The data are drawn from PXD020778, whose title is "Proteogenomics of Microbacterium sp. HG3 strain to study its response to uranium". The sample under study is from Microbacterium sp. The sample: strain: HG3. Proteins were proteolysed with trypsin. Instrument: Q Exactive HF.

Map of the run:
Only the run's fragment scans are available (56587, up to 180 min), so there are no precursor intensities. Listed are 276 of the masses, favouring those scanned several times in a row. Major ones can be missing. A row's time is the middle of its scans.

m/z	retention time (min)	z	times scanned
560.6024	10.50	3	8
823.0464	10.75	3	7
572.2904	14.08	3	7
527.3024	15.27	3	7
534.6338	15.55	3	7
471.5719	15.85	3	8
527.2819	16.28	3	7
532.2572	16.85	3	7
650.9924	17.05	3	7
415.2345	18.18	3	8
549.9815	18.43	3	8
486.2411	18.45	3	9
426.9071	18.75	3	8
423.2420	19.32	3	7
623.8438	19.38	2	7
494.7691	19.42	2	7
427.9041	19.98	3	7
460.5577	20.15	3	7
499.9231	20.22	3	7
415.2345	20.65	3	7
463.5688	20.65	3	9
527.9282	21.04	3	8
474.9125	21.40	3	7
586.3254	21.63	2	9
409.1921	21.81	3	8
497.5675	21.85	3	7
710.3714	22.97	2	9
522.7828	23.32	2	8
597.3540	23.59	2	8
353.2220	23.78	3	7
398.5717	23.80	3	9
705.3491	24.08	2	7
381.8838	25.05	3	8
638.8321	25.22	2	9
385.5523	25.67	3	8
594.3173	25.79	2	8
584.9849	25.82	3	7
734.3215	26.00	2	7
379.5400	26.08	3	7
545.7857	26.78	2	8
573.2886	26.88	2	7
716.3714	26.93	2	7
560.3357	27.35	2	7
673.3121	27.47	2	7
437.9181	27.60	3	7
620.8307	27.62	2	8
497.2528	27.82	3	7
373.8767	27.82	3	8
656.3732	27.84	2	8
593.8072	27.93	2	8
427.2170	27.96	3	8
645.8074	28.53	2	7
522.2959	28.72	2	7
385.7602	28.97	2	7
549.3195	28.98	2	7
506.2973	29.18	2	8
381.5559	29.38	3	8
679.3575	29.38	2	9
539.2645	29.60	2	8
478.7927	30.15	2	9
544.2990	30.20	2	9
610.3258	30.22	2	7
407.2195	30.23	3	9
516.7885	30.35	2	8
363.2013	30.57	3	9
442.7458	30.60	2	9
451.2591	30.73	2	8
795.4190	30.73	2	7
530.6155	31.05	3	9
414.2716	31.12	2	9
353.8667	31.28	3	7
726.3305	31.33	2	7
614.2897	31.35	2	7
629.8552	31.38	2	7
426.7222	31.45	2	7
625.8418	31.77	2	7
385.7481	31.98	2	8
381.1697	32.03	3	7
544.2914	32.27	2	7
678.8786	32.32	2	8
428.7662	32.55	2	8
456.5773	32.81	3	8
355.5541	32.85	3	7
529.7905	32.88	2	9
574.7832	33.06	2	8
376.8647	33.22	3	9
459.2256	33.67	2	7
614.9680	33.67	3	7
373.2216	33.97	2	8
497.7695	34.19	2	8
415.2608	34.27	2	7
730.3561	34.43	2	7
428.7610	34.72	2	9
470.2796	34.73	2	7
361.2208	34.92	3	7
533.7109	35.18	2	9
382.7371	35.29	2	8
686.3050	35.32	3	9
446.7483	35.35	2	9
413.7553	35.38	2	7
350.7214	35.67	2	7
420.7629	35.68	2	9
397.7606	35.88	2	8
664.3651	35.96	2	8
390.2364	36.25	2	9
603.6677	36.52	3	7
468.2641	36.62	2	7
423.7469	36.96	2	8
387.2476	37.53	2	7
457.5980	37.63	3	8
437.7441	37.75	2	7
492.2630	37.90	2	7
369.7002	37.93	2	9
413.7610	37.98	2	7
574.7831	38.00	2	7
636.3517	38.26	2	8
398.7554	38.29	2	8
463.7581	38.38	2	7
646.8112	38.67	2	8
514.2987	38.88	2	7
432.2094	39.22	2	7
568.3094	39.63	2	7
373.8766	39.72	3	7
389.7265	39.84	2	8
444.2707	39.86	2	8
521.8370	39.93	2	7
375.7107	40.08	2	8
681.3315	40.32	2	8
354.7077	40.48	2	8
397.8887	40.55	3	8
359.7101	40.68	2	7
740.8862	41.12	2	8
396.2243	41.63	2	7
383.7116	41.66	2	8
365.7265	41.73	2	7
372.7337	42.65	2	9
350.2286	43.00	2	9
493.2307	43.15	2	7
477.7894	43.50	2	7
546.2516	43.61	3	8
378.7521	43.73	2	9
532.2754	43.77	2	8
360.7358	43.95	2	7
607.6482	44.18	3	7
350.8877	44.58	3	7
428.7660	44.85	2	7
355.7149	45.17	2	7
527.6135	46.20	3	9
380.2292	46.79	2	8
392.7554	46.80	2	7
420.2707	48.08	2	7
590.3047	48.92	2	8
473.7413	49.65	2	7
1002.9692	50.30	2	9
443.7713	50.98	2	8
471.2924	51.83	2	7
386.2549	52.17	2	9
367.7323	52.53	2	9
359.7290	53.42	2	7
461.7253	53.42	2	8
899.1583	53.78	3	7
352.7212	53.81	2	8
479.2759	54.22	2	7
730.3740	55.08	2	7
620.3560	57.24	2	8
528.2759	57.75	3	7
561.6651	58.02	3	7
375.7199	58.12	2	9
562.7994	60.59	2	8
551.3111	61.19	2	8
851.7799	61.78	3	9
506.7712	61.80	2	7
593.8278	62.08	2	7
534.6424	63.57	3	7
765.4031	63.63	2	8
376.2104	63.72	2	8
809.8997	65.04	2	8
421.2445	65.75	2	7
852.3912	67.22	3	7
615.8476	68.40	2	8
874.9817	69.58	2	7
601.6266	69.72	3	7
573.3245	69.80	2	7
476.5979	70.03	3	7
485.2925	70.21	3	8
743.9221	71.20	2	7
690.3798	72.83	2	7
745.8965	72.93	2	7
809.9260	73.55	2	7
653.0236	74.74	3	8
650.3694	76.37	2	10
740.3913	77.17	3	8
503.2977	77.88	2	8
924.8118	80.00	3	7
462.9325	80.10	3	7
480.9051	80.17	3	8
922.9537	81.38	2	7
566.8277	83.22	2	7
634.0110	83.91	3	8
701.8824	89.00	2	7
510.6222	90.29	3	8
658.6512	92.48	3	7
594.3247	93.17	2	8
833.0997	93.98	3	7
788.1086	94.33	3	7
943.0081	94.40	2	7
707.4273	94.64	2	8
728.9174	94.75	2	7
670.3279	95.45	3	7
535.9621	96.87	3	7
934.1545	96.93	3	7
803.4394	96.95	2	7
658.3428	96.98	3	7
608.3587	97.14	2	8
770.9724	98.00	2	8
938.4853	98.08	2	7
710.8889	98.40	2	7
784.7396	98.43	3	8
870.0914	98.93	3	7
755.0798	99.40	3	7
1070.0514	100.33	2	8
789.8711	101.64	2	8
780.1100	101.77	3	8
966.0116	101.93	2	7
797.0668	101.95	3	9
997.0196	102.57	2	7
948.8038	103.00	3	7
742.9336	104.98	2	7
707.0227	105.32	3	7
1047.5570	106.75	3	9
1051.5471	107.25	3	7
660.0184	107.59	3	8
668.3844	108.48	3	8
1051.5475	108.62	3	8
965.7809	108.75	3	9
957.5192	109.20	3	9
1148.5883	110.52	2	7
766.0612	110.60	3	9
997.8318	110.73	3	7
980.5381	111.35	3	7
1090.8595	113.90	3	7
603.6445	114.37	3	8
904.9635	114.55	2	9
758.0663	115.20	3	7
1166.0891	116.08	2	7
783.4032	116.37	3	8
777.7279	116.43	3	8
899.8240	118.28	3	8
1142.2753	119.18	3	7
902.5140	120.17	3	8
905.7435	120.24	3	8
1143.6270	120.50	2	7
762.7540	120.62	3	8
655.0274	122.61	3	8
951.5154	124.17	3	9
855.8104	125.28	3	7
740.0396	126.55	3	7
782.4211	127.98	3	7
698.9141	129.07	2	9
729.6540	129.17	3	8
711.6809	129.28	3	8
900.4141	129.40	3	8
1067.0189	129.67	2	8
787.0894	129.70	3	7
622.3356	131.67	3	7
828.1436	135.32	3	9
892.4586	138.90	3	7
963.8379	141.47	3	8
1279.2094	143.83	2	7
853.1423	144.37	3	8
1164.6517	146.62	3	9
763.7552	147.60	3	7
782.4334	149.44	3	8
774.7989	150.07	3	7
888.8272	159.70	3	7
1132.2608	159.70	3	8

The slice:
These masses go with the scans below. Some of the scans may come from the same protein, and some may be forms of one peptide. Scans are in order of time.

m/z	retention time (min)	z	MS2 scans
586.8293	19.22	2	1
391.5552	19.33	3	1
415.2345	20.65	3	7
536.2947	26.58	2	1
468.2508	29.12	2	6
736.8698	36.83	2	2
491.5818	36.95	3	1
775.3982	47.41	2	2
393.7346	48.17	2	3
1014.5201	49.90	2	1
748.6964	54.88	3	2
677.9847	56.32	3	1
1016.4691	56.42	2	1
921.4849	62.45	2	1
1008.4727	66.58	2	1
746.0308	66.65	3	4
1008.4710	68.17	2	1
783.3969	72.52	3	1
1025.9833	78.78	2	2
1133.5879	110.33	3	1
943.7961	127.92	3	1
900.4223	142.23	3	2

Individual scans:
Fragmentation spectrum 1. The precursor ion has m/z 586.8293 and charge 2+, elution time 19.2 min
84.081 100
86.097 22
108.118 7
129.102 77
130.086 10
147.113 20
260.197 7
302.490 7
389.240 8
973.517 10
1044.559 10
Assigned peaks:
y1 +K: 147.113
y2 +L: 260.197
y3 +E: 389.240
y8: 973.517
y9 +A: 1044.559
y1-H2O: 129.102
y1-NH3: 130.086
immonium K-NH3: 84.081
immonium L/I: 86.097
Proposed peptide: KALEENVELK
ID confidence: 99%
Protein: DivIVA domain-containing protein (NMQ05_07210, A0ACD4B9V8, Microbacterium maritypicum)

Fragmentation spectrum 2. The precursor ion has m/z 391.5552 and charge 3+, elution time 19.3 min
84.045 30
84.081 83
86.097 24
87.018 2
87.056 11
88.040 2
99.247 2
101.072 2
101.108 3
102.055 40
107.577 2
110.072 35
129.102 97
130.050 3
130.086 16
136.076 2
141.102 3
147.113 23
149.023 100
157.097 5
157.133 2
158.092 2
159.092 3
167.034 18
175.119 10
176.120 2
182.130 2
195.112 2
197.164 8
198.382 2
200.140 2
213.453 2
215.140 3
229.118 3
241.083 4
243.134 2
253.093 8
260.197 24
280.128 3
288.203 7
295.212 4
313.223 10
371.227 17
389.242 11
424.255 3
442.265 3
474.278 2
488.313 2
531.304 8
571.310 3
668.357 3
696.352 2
The same neutral mass as scan 1, at another charge and at about the same time. Recurring here: that scan's y1, y2 and y3.
Assigned peaks:
y1 +K: 147.113
y2 +L: 260.197
y3 +E: 389.242
y4 +V: 488.313
b2 +KA: 200.140
b3 +L: 313.223
b4 +E: 442.265
b5 +E: 571.310
y1-H2O: 129.102
y1-NH3: 130.086
y3-H2O: 371.227
b2-H2O: 182.130
b3-H2O: 295.212
b4-H2O: 424.255
a1: 101.108
immonium E-H2O: 84.045
immonium K-NH3: 84.081
immonium L/I: 86.097
immonium N: 87.056
immonium E: 102.055
Proposed peptide: KALEENVELK
ID confidence: 99%
Protein: DivIVA domain-containing protein (NMQ05_07210, A0ACD4B9V8, Microbacterium maritypicum)

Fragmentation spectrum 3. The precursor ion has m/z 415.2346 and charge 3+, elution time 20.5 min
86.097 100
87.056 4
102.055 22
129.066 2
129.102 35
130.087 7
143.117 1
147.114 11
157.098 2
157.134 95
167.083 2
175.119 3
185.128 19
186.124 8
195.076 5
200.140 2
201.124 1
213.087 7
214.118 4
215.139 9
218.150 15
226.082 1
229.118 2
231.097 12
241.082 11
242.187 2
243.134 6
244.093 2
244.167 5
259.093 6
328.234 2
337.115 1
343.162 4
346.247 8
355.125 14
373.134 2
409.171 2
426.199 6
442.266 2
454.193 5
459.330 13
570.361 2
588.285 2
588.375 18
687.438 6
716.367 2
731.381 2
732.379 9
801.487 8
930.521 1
Assigned peaks:
y1 +K: 147.114
y2 +A: 218.150
y3 +K: 346.247
y4 +L: 459.330
y5 +E: 588.375
y6 +V: 687.438
y7 +N: 801.487
y8 +E: 930.521
b2 +AL: 185.128
y1-H2O: 129.102
y1-NH3: 130.087
y2-H2O: 200.140
y2-NH3: 201.124
y3-H2O: 328.234
y5-H2O: 570.361
a2: 157.134
internal NV-CO: 186.124
internal NV: 214.118
internal LE-CO: 215.139
internal EN-H2O: 226.082
internal VE: 229.118
internal EE-CO: 231.097
internal EE-H2O: 241.082
internal LK: 242.187
internal LE: 243.134
internal EN: 244.093
internal EE: 259.093
internal ENV: 343.162
internal EEN-H2O: 355.125
internal EEN: 373.134
internal ELKA: 442.266
immonium L/I: 86.097
immonium N: 87.056
immonium E: 102.055
Proposed peptide: ALEENVELKAK
ID confidence: 99%
Protein: DivIVA domain-containing protein (NMQ05_07210, A0ACD4B9V8, Microbacterium maritypicum)

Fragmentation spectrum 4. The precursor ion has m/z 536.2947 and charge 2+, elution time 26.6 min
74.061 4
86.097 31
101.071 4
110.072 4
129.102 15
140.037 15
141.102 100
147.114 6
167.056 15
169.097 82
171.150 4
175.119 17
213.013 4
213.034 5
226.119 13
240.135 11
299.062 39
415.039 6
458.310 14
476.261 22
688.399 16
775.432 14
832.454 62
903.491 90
Assigned peaks:
y1 +R: 175.119
y4 +GIL: 458.310
y6 +TE: 688.399
y7 +S: 775.432
y8 +G: 832.454
y9 +A: 903.491
b2 +AP: 169.097
b3 +A: 240.135
a2: 141.102
internal PAG: 226.119
immonium T: 74.061
immonium L/I: 86.097
Proposed peptide: APAGSTEGILR
ID confidence: 99%
Protein: Uncharacterized protein (NMQ05_15635, A0ACD4B4L3, Microbacterium maritypicum)

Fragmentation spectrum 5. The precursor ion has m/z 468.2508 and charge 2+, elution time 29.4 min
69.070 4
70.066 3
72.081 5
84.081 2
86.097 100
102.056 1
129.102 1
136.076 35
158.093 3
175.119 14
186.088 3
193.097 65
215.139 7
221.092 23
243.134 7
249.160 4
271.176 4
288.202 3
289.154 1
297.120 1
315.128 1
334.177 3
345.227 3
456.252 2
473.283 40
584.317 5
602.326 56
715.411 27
Assigned peaks:
y1 +R: 175.119
y2 +L: 288.202
y4 +GQ: 473.283
y5 +E: 602.326
y6 +I: 715.411
b2 +GY: 221.092
b3 +I: 334.177
y1-NH3: 158.093
y2-NH3: 271.176
y4-NH3: 456.252
y5-H2O: 584.317
a2: 193.097
internal GQ: 186.088
internal IE-CO: 215.139
internal IE: 243.134
internal EGQ-H2O: 297.120
internal EGQ: 315.128
immonium L/I: 86.097
immonium E: 102.056
immonium Y: 136.076
Proposed peptide: GYIEGQLR
ID confidence: 99%
Protein: DivIVA domain-containing protein (NMQ05_07210, A0ACD4B9V8, Microbacterium maritypicum)

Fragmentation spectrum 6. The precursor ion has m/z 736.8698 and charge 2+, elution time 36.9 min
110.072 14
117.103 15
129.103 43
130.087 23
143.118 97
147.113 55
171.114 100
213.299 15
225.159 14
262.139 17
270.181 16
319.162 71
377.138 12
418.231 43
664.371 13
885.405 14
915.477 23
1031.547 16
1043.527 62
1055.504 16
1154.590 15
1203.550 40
Assigned peaks:
y1 +K: 147.113
y2 +D: 262.139
y3 +G: 319.162
y4 +V: 418.231
y6 +FV: 664.371
y8 +HN: 915.477
y10 +GA: 1043.527
y11 +C[Carbamidomethyl]: 1203.550
b2 +GI: 171.114
b3 +V: 270.181
b10: 1055.504
b11 +V: 1154.590
y1-H2O: 129.103
y1-NH3: 130.087
a2: 143.118
immonium H: 110.072
Proposed peptide: GIVC[Carbamidomethyl]GAHNFVVGDK
ID confidence: 99%

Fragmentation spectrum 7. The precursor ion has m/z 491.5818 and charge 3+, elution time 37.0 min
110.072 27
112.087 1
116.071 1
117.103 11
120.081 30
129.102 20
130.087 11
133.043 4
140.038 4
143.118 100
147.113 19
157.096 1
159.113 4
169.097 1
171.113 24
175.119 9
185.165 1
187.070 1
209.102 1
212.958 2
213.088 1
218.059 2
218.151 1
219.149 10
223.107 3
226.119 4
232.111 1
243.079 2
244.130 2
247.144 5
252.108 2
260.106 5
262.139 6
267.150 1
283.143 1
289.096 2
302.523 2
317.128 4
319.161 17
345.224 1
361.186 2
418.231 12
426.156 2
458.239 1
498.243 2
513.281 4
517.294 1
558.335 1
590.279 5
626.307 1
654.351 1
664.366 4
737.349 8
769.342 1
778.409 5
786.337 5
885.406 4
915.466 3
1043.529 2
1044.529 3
The same neutral mass as scan 6, at another charge and at about the same time. Recurring here: scan 6's b2, y1, y2, y3, y4, y6, y8 and y10.
Assigned peaks:
y1 +K: 147.113
y2 +D: 262.139
y3 +G: 319.161
y4 +V: 418.231
y5 +V: 517.294
y6 +F: 664.366
y7 +N: 778.409
y8 +H: 915.466
y8(2+): 458.239
y10 +GA: 1043.529
b2 +GI: 171.113
y1-H2O: 129.102
y1-NH3: 130.087
y2-H2O: 244.130
a2: 143.118
internal VG: 157.096
internal AH: 209.102
internal C[Carbamidomethyl]G: 218.059
internal FV-CO: 219.149
internal VC[Carbamidomethyl]-CO: 232.111
internal FV: 247.144
internal HN: 252.108
internal VC[Carbamidomethyl]: 260.106
internal C[Carbamidomethyl]GA: 289.096
internal VC[Carbamidomethyl]G: 317.128
internal NFV: 361.186
internal C[Carbamidomethyl]GAH: 426.156
internal HNFV: 498.243
immonium H: 110.072
immonium F: 120.081
immonium C(cam): 133.043
Proposed peptide: GIVC[Carbamidomethyl]GAHNFVVGDK
ID confidence: 99%

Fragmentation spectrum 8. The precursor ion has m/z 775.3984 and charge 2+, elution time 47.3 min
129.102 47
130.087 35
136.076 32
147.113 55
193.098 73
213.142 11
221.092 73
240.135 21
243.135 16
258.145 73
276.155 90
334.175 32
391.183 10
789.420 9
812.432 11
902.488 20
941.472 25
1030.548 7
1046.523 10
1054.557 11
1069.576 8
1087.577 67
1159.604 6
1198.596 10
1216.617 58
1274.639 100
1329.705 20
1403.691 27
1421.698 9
Relative to scan 5, the neutral mass is about 614.30 Da heavier. Shared peaks include scan 5's b2 and b3. Moved by the same mass: scan 5's y1 to 789.420 (y6 here), y2 to 902.488 (y7 here), y4 to 1087.577 (y9 here), y5 to 1216.617 (y10 here), y6 to 1329.705 (y11 here).
Assigned peaks:
y1 +K: 147.113
y2 +E: 276.155
y3 +D: 391.183
y6 +REL: 789.420
y7 +L: 902.488
y8 +Q: 1030.548
y9 +G: 1087.577
y10 +E: 1216.617
y11 +I: 1329.705
b2 +GY: 221.092
b3 +I: 334.175
b9: 1046.523
b10 +L: 1159.604
b11 +D: 1274.639
b12 +E: 1403.691
y1-H2O: 129.102
y1-NH3: 130.087
y2-H2O: 258.145
y9-H2O: 1069.576
y10-H2O: 1198.596
a2: 193.098
internal IE: 243.135
immonium Y: 136.076
Proposed peptide: GYIEGQLRELDEK
ID confidence: 99%
Protein: DivIVA domain-containing protein (NMQ05_07210, A0ACD4B9V8, Microbacterium maritypicum)

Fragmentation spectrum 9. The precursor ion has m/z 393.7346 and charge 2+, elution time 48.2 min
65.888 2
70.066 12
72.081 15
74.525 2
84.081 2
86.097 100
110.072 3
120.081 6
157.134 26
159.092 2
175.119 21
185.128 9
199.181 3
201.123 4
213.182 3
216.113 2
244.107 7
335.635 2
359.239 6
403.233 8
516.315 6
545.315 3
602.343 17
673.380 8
Assigned peaks:
y1 +R: 175.119
y3 +LA: 359.239
y4 +W: 545.315
y5 +G: 602.343
y6 +A: 673.380
b2 +LA: 185.128
a2: 157.134
internal GW-CO: 216.113
internal GW: 244.107
immonium L/I: 86.097
immonium W: 159.092
Proposed peptide: LAGWLAR
ID confidence: 99%
Protein: Uncharacterized protein (NMQ05_03615, A0ACD4B820, Microbacterium maritypicum)

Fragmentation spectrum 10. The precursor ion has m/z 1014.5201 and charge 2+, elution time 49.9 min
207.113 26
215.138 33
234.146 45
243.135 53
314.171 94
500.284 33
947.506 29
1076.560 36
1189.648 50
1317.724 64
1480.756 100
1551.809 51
Assigned peaks:
y2 +SK: 234.146
y8: 947.506
y9 +E: 1076.560
y10 +L: 1189.648
y12 +YQ: 1480.756
y13 +A: 1551.809
b2 +EL: 243.135
b3 +A: 314.171
a2: 215.138
Proposed peptide: ELAYAYQLEEQKQSLSK
ID confidence: 99%

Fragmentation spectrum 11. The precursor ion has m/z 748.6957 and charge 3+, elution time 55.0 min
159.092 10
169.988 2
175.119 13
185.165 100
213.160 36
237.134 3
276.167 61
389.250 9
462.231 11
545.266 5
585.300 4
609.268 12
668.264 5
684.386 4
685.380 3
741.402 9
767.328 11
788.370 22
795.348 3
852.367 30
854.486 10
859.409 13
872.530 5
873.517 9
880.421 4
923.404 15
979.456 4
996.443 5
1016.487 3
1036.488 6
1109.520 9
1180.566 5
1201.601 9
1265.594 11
Assigned peaks:
y1 +R: 175.119
y2 +T: 276.167
y4 +AD: 462.231
y5 +M[Oxidation]: 609.268
y6 +W: 795.348
y7 +G: 852.367
y8 +A: 923.404
y9 +L: 1036.488
y11 +TQ: 1265.594
b2 +VL: 213.160
b8: 880.421
y5-CH4SO: 545.266
y7-CH4SO: 788.370
y8-CH4SO: 859.409
y11-CH4SO: 1201.601
a2: 185.165
internal HV: 237.134
immonium W: 159.092
Proposed peptide: VLGSEQEHVTQLAGWM[Oxidation]ADTR
ID confidence: 99%

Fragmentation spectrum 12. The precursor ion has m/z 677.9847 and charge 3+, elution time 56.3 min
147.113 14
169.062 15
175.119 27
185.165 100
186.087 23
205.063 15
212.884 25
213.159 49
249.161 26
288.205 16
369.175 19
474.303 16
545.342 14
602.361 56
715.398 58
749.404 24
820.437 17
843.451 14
Assigned peaks:
y1 +R: 175.119
y2 +L: 288.205
y4 +SV: 474.303
y5 +A: 545.342
y6 +G: 602.361
y7 +M[Oxidation]: 749.404
y8 +A: 820.437
b2 +IV: 213.159
a2: 185.165
internal GM[Oxidation]: 205.063
Proposed peptide: IVFAC[Carbamidomethyl]DAGM[Oxidation]GSSAM[Oxidation]GASVLR
ID confidence: 90%
Protein: PTS system mannitol-specific EIICB component (F6W70_15215, A0AAD3X3I5, Microbacterium maritypicum)

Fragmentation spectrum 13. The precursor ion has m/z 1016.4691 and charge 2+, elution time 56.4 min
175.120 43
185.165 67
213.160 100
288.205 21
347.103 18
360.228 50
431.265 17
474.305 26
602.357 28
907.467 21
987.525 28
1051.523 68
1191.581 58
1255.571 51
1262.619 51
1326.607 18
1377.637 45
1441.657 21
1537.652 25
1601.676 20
The same neutral mass as scan 12, at another charge and at about the same time. Recurring here: that scan's b2, y1, y2, y4 and y6.
Assigned peaks:
y1 +R: 175.120
y2 +L: 288.205
y4 +SV: 474.305
y6 +GA: 602.357
y9 +SAM[Oxidation]: 907.467
y11 +GS: 1051.523
y13 +GM[Oxidation]: 1255.571
y14 +A: 1326.607
y15 +D: 1441.657
y16 +C[Carbamidomethyl]: 1601.676
b2 +IV: 213.160
b3 +F: 360.228
b4 +A: 431.265
y11-CH4SO: 987.525
y13-CH4SO: 1191.581
y14-CH4SO: 1262.619
y15-CH4SO: 1377.637
a2: 185.165
internal AC[Carbamidomethyl]D: 347.103
Proposed peptide: IVFAC[Carbamidomethyl]DAGM[Oxidation]GSSAM[Oxidation]GASVLR
ID confidence: 99%
Protein: PTS system mannitol-specific EIICB component (F6W70_15215, A0AAD3X3I5, Microbacterium maritypicum)

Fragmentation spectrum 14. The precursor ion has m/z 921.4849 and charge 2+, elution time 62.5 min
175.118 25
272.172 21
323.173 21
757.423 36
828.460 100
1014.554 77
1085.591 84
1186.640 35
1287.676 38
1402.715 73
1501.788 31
Assigned peaks:
y1 +R: 175.118
y7: 757.423
y8 +A: 828.460
y10 +SV: 1014.554
y11 +A: 1085.591
y12 +T: 1186.640
y13 +T: 1287.676
y14 +D: 1402.715
y15 +V: 1501.788
b4-H2O: 323.173
Proposed peptide: GPSVVDTTASVAPSDLVAR
ID confidence: 99%

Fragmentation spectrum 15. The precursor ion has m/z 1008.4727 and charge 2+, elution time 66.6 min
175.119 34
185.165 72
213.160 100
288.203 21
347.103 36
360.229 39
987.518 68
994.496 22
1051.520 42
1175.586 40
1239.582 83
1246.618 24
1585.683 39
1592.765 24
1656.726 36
Against scan 13, this peptide measures about 15.99 Da lighter. Shared peaks include that scan's b2, b3, y1, y2 and y11. Moved by the same mass: scan 13's y13 to 1239.582, y16 to 1585.683.
Assigned peaks:
y1 +R: 175.119
y2 +L: 288.203
y10: 994.496
y11 +G: 1051.520
y13 +GM: 1239.582
y16 +C[Carbamidomethyl]DA: 1585.683
y17 +A: 1656.726
b2 +IV: 213.160
b3 +F: 360.229
y11-CH4SO: 987.518
y13-CH4SO: 1175.586
y14-CH4SO: 1246.618
a2: 185.165
internal AC[Carbamidomethyl]D: 347.103
Proposed peptide: IVFAC[Carbamidomethyl]DAGMGSSAM[Oxidation]GASVLR
ID confidence: 90%
Protein: PTS system mannitol-specific EIICB component (F6W70_15215, A0AAD3X3I5, Microbacterium maritypicum)

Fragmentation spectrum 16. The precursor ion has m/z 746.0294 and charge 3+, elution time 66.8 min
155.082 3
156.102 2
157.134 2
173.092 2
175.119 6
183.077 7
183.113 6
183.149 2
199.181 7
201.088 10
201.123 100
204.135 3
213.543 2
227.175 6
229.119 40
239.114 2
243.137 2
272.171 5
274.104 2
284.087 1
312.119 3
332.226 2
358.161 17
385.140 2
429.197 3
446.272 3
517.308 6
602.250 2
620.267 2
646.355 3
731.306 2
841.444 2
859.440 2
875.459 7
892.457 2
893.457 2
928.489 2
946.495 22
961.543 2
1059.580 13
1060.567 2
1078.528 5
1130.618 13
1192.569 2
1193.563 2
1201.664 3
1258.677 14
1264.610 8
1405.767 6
Assigned peaks:
y2 +GK: 204.135
y3 +K: 332.226
y4 +N: 446.272
y5 +A: 517.308
y6 +E: 646.355
y8 +QT: 875.459
y9 +A: 946.495
y10 +I: 1059.580
y11 +A: 1130.618
y12 +A: 1201.664
y13 +G: 1258.677
b2 +DL: 229.119
b3 +E: 358.161
b4 +A: 429.197
y9-H2O: 928.489
a2: 201.123
internal EA-CO: 173.092
internal EA-H2O: 183.077
internal EA: 201.088
internal GDT: 274.104
Proposed peptide: DLEAEGDTFGAAIAQTEANKGK
ID confidence: 99%
Protein: PTS system mannitol-specific EIICB component (F6W70_15215, A0AAD3X3I5, Microbacterium maritypicum)

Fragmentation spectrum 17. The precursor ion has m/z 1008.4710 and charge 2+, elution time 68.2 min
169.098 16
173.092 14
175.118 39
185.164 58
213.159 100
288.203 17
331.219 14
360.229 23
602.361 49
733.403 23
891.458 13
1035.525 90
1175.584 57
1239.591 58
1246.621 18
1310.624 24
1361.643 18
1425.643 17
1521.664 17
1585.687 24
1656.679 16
Same precursor as scan 15, but 2 min later. A modification may sit on another residue here, which would move the fragments between the two sites. Shared peaks include that scan's b2, b3, y1, y2, y13 and y16.
Assigned peaks:
y1 +R: 175.118
y2 +L: 288.203
y6: 602.361
y7 +M: 733.403
y9 +SA: 891.458
y11 +GS: 1035.525
y13 +GM[Oxidation]: 1239.591
y14 +A: 1310.624
y15 +D: 1425.643
y16 +C[Carbamidomethyl]: 1585.687
b2 +IV: 213.159
b3 +F: 360.229
y13-CH4SO: 1175.584
y14-CH4SO: 1246.621
y15-CH4SO: 1361.643
a2: 185.164
Proposed peptide: IVFAC[Carbamidomethyl]DAGM[Oxidation]GSSAMGASVLR
ID confidence: 99%
Protein: PTS system mannitol-specific EIICB component (F6W70_15215, A0AAD3X3I5, Microbacterium maritypicum)

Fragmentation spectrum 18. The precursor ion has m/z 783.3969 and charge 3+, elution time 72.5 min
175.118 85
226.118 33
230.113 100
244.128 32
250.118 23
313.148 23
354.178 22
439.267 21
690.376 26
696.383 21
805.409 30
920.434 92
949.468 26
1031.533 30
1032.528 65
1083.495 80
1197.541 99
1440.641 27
Assigned peaks:
y1 +R: 175.118
y6: 690.376
y7 +D: 805.409
y8 +D: 920.434
y9 +Y: 1083.495
y10 +N: 1197.541
y13 +GSV: 1440.641
b2 +TQ: 230.113
internal QP: 226.118
internal VGS: 244.128
internal QPQ: 354.178
Proposed peptide: TQPQGALLVGSVNYDDAETTIR
ID confidence: 90%
Protein: Uncharacterized protein (NMQ05_15635, A0ACD4B4L3, Microbacterium maritypicum)

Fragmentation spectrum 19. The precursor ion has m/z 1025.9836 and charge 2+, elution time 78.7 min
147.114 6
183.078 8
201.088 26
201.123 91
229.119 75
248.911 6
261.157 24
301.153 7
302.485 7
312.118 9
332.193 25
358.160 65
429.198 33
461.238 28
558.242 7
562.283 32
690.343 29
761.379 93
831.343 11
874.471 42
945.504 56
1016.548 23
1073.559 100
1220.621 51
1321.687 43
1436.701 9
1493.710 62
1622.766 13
Relative to scan 16, the neutral mass is about 185.11 Da lighter. Shared peaks include scan 16's b2, b3 and b4. Shifted by that mass: that scan's y3 to 147.114 (y1 here), y4 to 261.157 (y2 here), y5 to 332.193 (y3 here), y6 to 461.238 (y4 here), y8 to 690.343 (y6 here).
Assigned peaks:
y1 +K: 147.114
y2 +N: 261.157
y3 +A: 332.193
y4 +E: 461.238
y5 +T: 562.283
y6 +Q: 690.343
y7 +A: 761.379
y8 +I: 874.471
y9 +A: 945.504
y10 +A: 1016.548
y11 +G: 1073.559
y12 +F: 1220.621
y13 +T: 1321.687
y14 +D: 1436.701
y15 +G: 1493.710
y16 +E: 1622.766
b2 +DL: 229.119
b3 +E: 358.160
b4 +A: 429.198
b5 +E: 558.242
b8 +GDT: 831.343
a2: 201.123
internal EA-H2O: 183.078
internal EA: 201.088
internal AQT: 301.153
Proposed peptide: DLEAEGDTFGAAIAQTEANK
ID confidence: 99%
Protein: PTS system mannitol-specific EIICB component (F6W70_15215, A0AAD3X3I5, Microbacterium maritypicum)

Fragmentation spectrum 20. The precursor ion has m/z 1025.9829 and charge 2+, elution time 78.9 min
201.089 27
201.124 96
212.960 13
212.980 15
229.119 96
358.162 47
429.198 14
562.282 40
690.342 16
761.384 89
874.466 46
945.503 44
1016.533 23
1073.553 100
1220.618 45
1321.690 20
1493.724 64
Same precursor as scan 19 and at about the same time. Recurring here: scan 19's y7, y8, y9, y10, y11, y12, y13 and y15.
Assigned peaks:
y5: 562.282
y6 +Q: 690.342
y7 +A: 761.384
y8 +I: 874.466
y9 +A: 945.503
y10 +A: 1016.533
y11 +G: 1073.553
y12 +F: 1220.618
y13 +T: 1321.690
y15 +GD: 1493.724
b2 +DL: 229.119
b3 +E: 358.162
b4 +A: 429.198
a2: 201.124
internal EA: 201.089
Proposed peptide: DLEAEGDTFGAAIAQTEANK
ID confidence: 99%
Protein: PTS system mannitol-specific EIICB component (F6W70_15215, A0AAD3X3I5, Microbacterium maritypicum)

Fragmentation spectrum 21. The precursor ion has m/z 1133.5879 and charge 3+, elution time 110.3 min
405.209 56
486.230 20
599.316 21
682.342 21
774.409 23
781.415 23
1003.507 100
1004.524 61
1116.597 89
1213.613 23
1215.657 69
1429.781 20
Assigned peaks:
y3 +TER: 405.209
y6 +QQL: 774.409
y8 +TQ: 1003.507
y9 +I: 1116.597
y10 +V: 1215.657
y12 +DV: 1429.781
b12: 1213.613
b7-H2O: 682.342
b8-H2O: 781.415
internal TQQQ: 486.230
Proposed peptide: AGIEDITVTNQAIANLDGTADVVITQQQLTER via the M+1 peak
ID confidence: 55%
Protein: PTS system mannitol-specific EIICB component (F6W70_15215, A0AAD3X3I5, Microbacterium maritypicum), if the peptide is right

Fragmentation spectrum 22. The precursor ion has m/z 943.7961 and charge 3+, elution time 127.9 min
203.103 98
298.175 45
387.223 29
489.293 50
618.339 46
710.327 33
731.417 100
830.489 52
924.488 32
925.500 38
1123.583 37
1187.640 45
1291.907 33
Assigned peaks:
y3 +WRK: 489.293
y4 +E: 618.339
y5 +I: 731.417
y6 +V: 830.489
y9 +DEI: 1187.640
b6: 710.327
Proposed peptide: FKDGFDPDEVDDFLDEIVIEWRK via the M+2 peak
ID confidence: 90%
Protein: DivIVA domain-containing protein (NMQ05_07210, A0ACD4B9V8, Microbacterium maritypicum)

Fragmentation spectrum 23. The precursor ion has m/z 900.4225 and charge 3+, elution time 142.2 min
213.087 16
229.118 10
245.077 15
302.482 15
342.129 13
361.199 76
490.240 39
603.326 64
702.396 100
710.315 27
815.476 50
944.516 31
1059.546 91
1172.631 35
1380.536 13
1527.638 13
Assigned peaks:
y2 +WR: 361.199
y3 +E: 490.240
y4 +I: 603.326
y5 +V: 702.396
y6 +I: 815.476
y7 +E: 944.516
y8 +D: 1059.546
y9 +L: 1172.631
b6: 710.315
b13: 1527.638
internal DP: 213.087
internal EV: 229.118
internal DE: 245.077
internal PDE: 342.129
Proposed peptide: FKDGFDPDEVDDFLDEIVIEWR
ID confidence: 90%
Protein: DivIVA domain-containing protein (NMQ05_07210, A0ACD4B9V8, Microbacterium maritypicum)

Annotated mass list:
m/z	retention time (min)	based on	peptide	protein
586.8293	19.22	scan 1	KALEENVELK	DivIVA domain-containing protein (A0ACD4B9V8)
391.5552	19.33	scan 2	KALEENVELK	DivIVA domain-containing protein (A0ACD4B9V8)
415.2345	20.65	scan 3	ALEENVELKAK	DivIVA domain-containing protein (A0ACD4B9V8)
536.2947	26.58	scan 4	APAGSTEGILR	Uncharacterized protein (A0ACD4B4L3)
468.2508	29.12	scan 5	GYIEGQLR	DivIVA domain-containing protein (A0ACD4B9V8)
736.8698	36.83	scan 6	GIVC[Carbamidomethyl]GAHNFVVGDK	-
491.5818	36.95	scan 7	GIVC[Carbamidomethyl]GAHNFVVGDK	-
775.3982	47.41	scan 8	GYIEGQLRELDEK	DivIVA domain-containing protein (A0ACD4B9V8)
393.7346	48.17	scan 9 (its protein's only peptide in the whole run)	LAGWLAR	Uncharacterized protein (A0ACD4B820) (rests on one peptide)
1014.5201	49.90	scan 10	ELAYAYQLEEQKQSLSK	-
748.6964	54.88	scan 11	VLGSEQEHVTQLAGWM[Oxidation]ADTR	-
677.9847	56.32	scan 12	IVFAC[Carbamidomethyl]DAGM[Oxidation]GSSAM[Oxidation]GASVLR	PTS system mannitol-specific EIICB component (A0AAD3X3I5)
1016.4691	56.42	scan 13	IVFAC[Carbamidomethyl]DAGM[Oxidation]GSSAM[Oxidation]GASVLR	PTS system mannitol-specific EIICB component (A0AAD3X3I5)
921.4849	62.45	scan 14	GPSVVDTTASVAPSDLVAR	-
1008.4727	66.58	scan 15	IVFAC[Carbamidomethyl]DAGMGSSAM[Oxidation]GASVLR	PTS system mannitol-specific EIICB component (A0AAD3X3I5)
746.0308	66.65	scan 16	DLEAEGDTFGAAIAQTEANKGK	PTS system mannitol-specific EIICB component (A0AAD3X3I5)
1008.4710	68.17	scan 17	IVFAC[Carbamidomethyl]DAGM[Oxidation]GSSAMGASVLR	PTS system mannitol-specific EIICB component (A0AAD3X3I5)
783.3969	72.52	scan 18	TQPQGALLVGSVNYDDAETTIR	Uncharacterized protein (A0ACD4B4L3)
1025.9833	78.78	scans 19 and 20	DLEAEGDTFGAAIAQTEANK	PTS system mannitol-specific EIICB component (A0AAD3X3I5)
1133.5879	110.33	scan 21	AGIEDITVTNQAIANLDGTADVVITQQQLTER via the M+1 peak (uncertain)	PTS system mannitol-specific EIICB component (A0AAD3X3I5), if the peptide is right
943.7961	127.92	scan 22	FKDGFDPDEVDDFLDEIVIEWRK via the M+2 peak	DivIVA domain-containing protein (A0ACD4B9V8)
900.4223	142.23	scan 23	FKDGFDPDEVDDFLDEIVIEWR	DivIVA domain-containing protein (A0ACD4B9V8)

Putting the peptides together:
- Scans 1, 2, 3, 5, 8, 22 and 23: 6 peptides of DivIVA domain-containing protein (NMQ05_07210, A0ACD4B9V8, Microbacterium maritypicum). These scans cover residues 18-51 and 172-184 of its 198 residues.
- Scans 4 and 18: 2 peptides of Uncharacterized protein (NMQ05_15635, A0ACD4B4L3, Microbacterium maritypicum). These scans cover residues 2-23 and 329-339 of its 348 residues.
- Scans 12, 13, 15, 16, 17, 19 and 20: 3 peptides of PTS system mannitol-specific EIICB component (F6W70_15215, A0AAD3X3I5, Microbacterium maritypicum). These scans cover residues 391-412 and 448-467 of its 541 residues. Scan 21 may belong here too.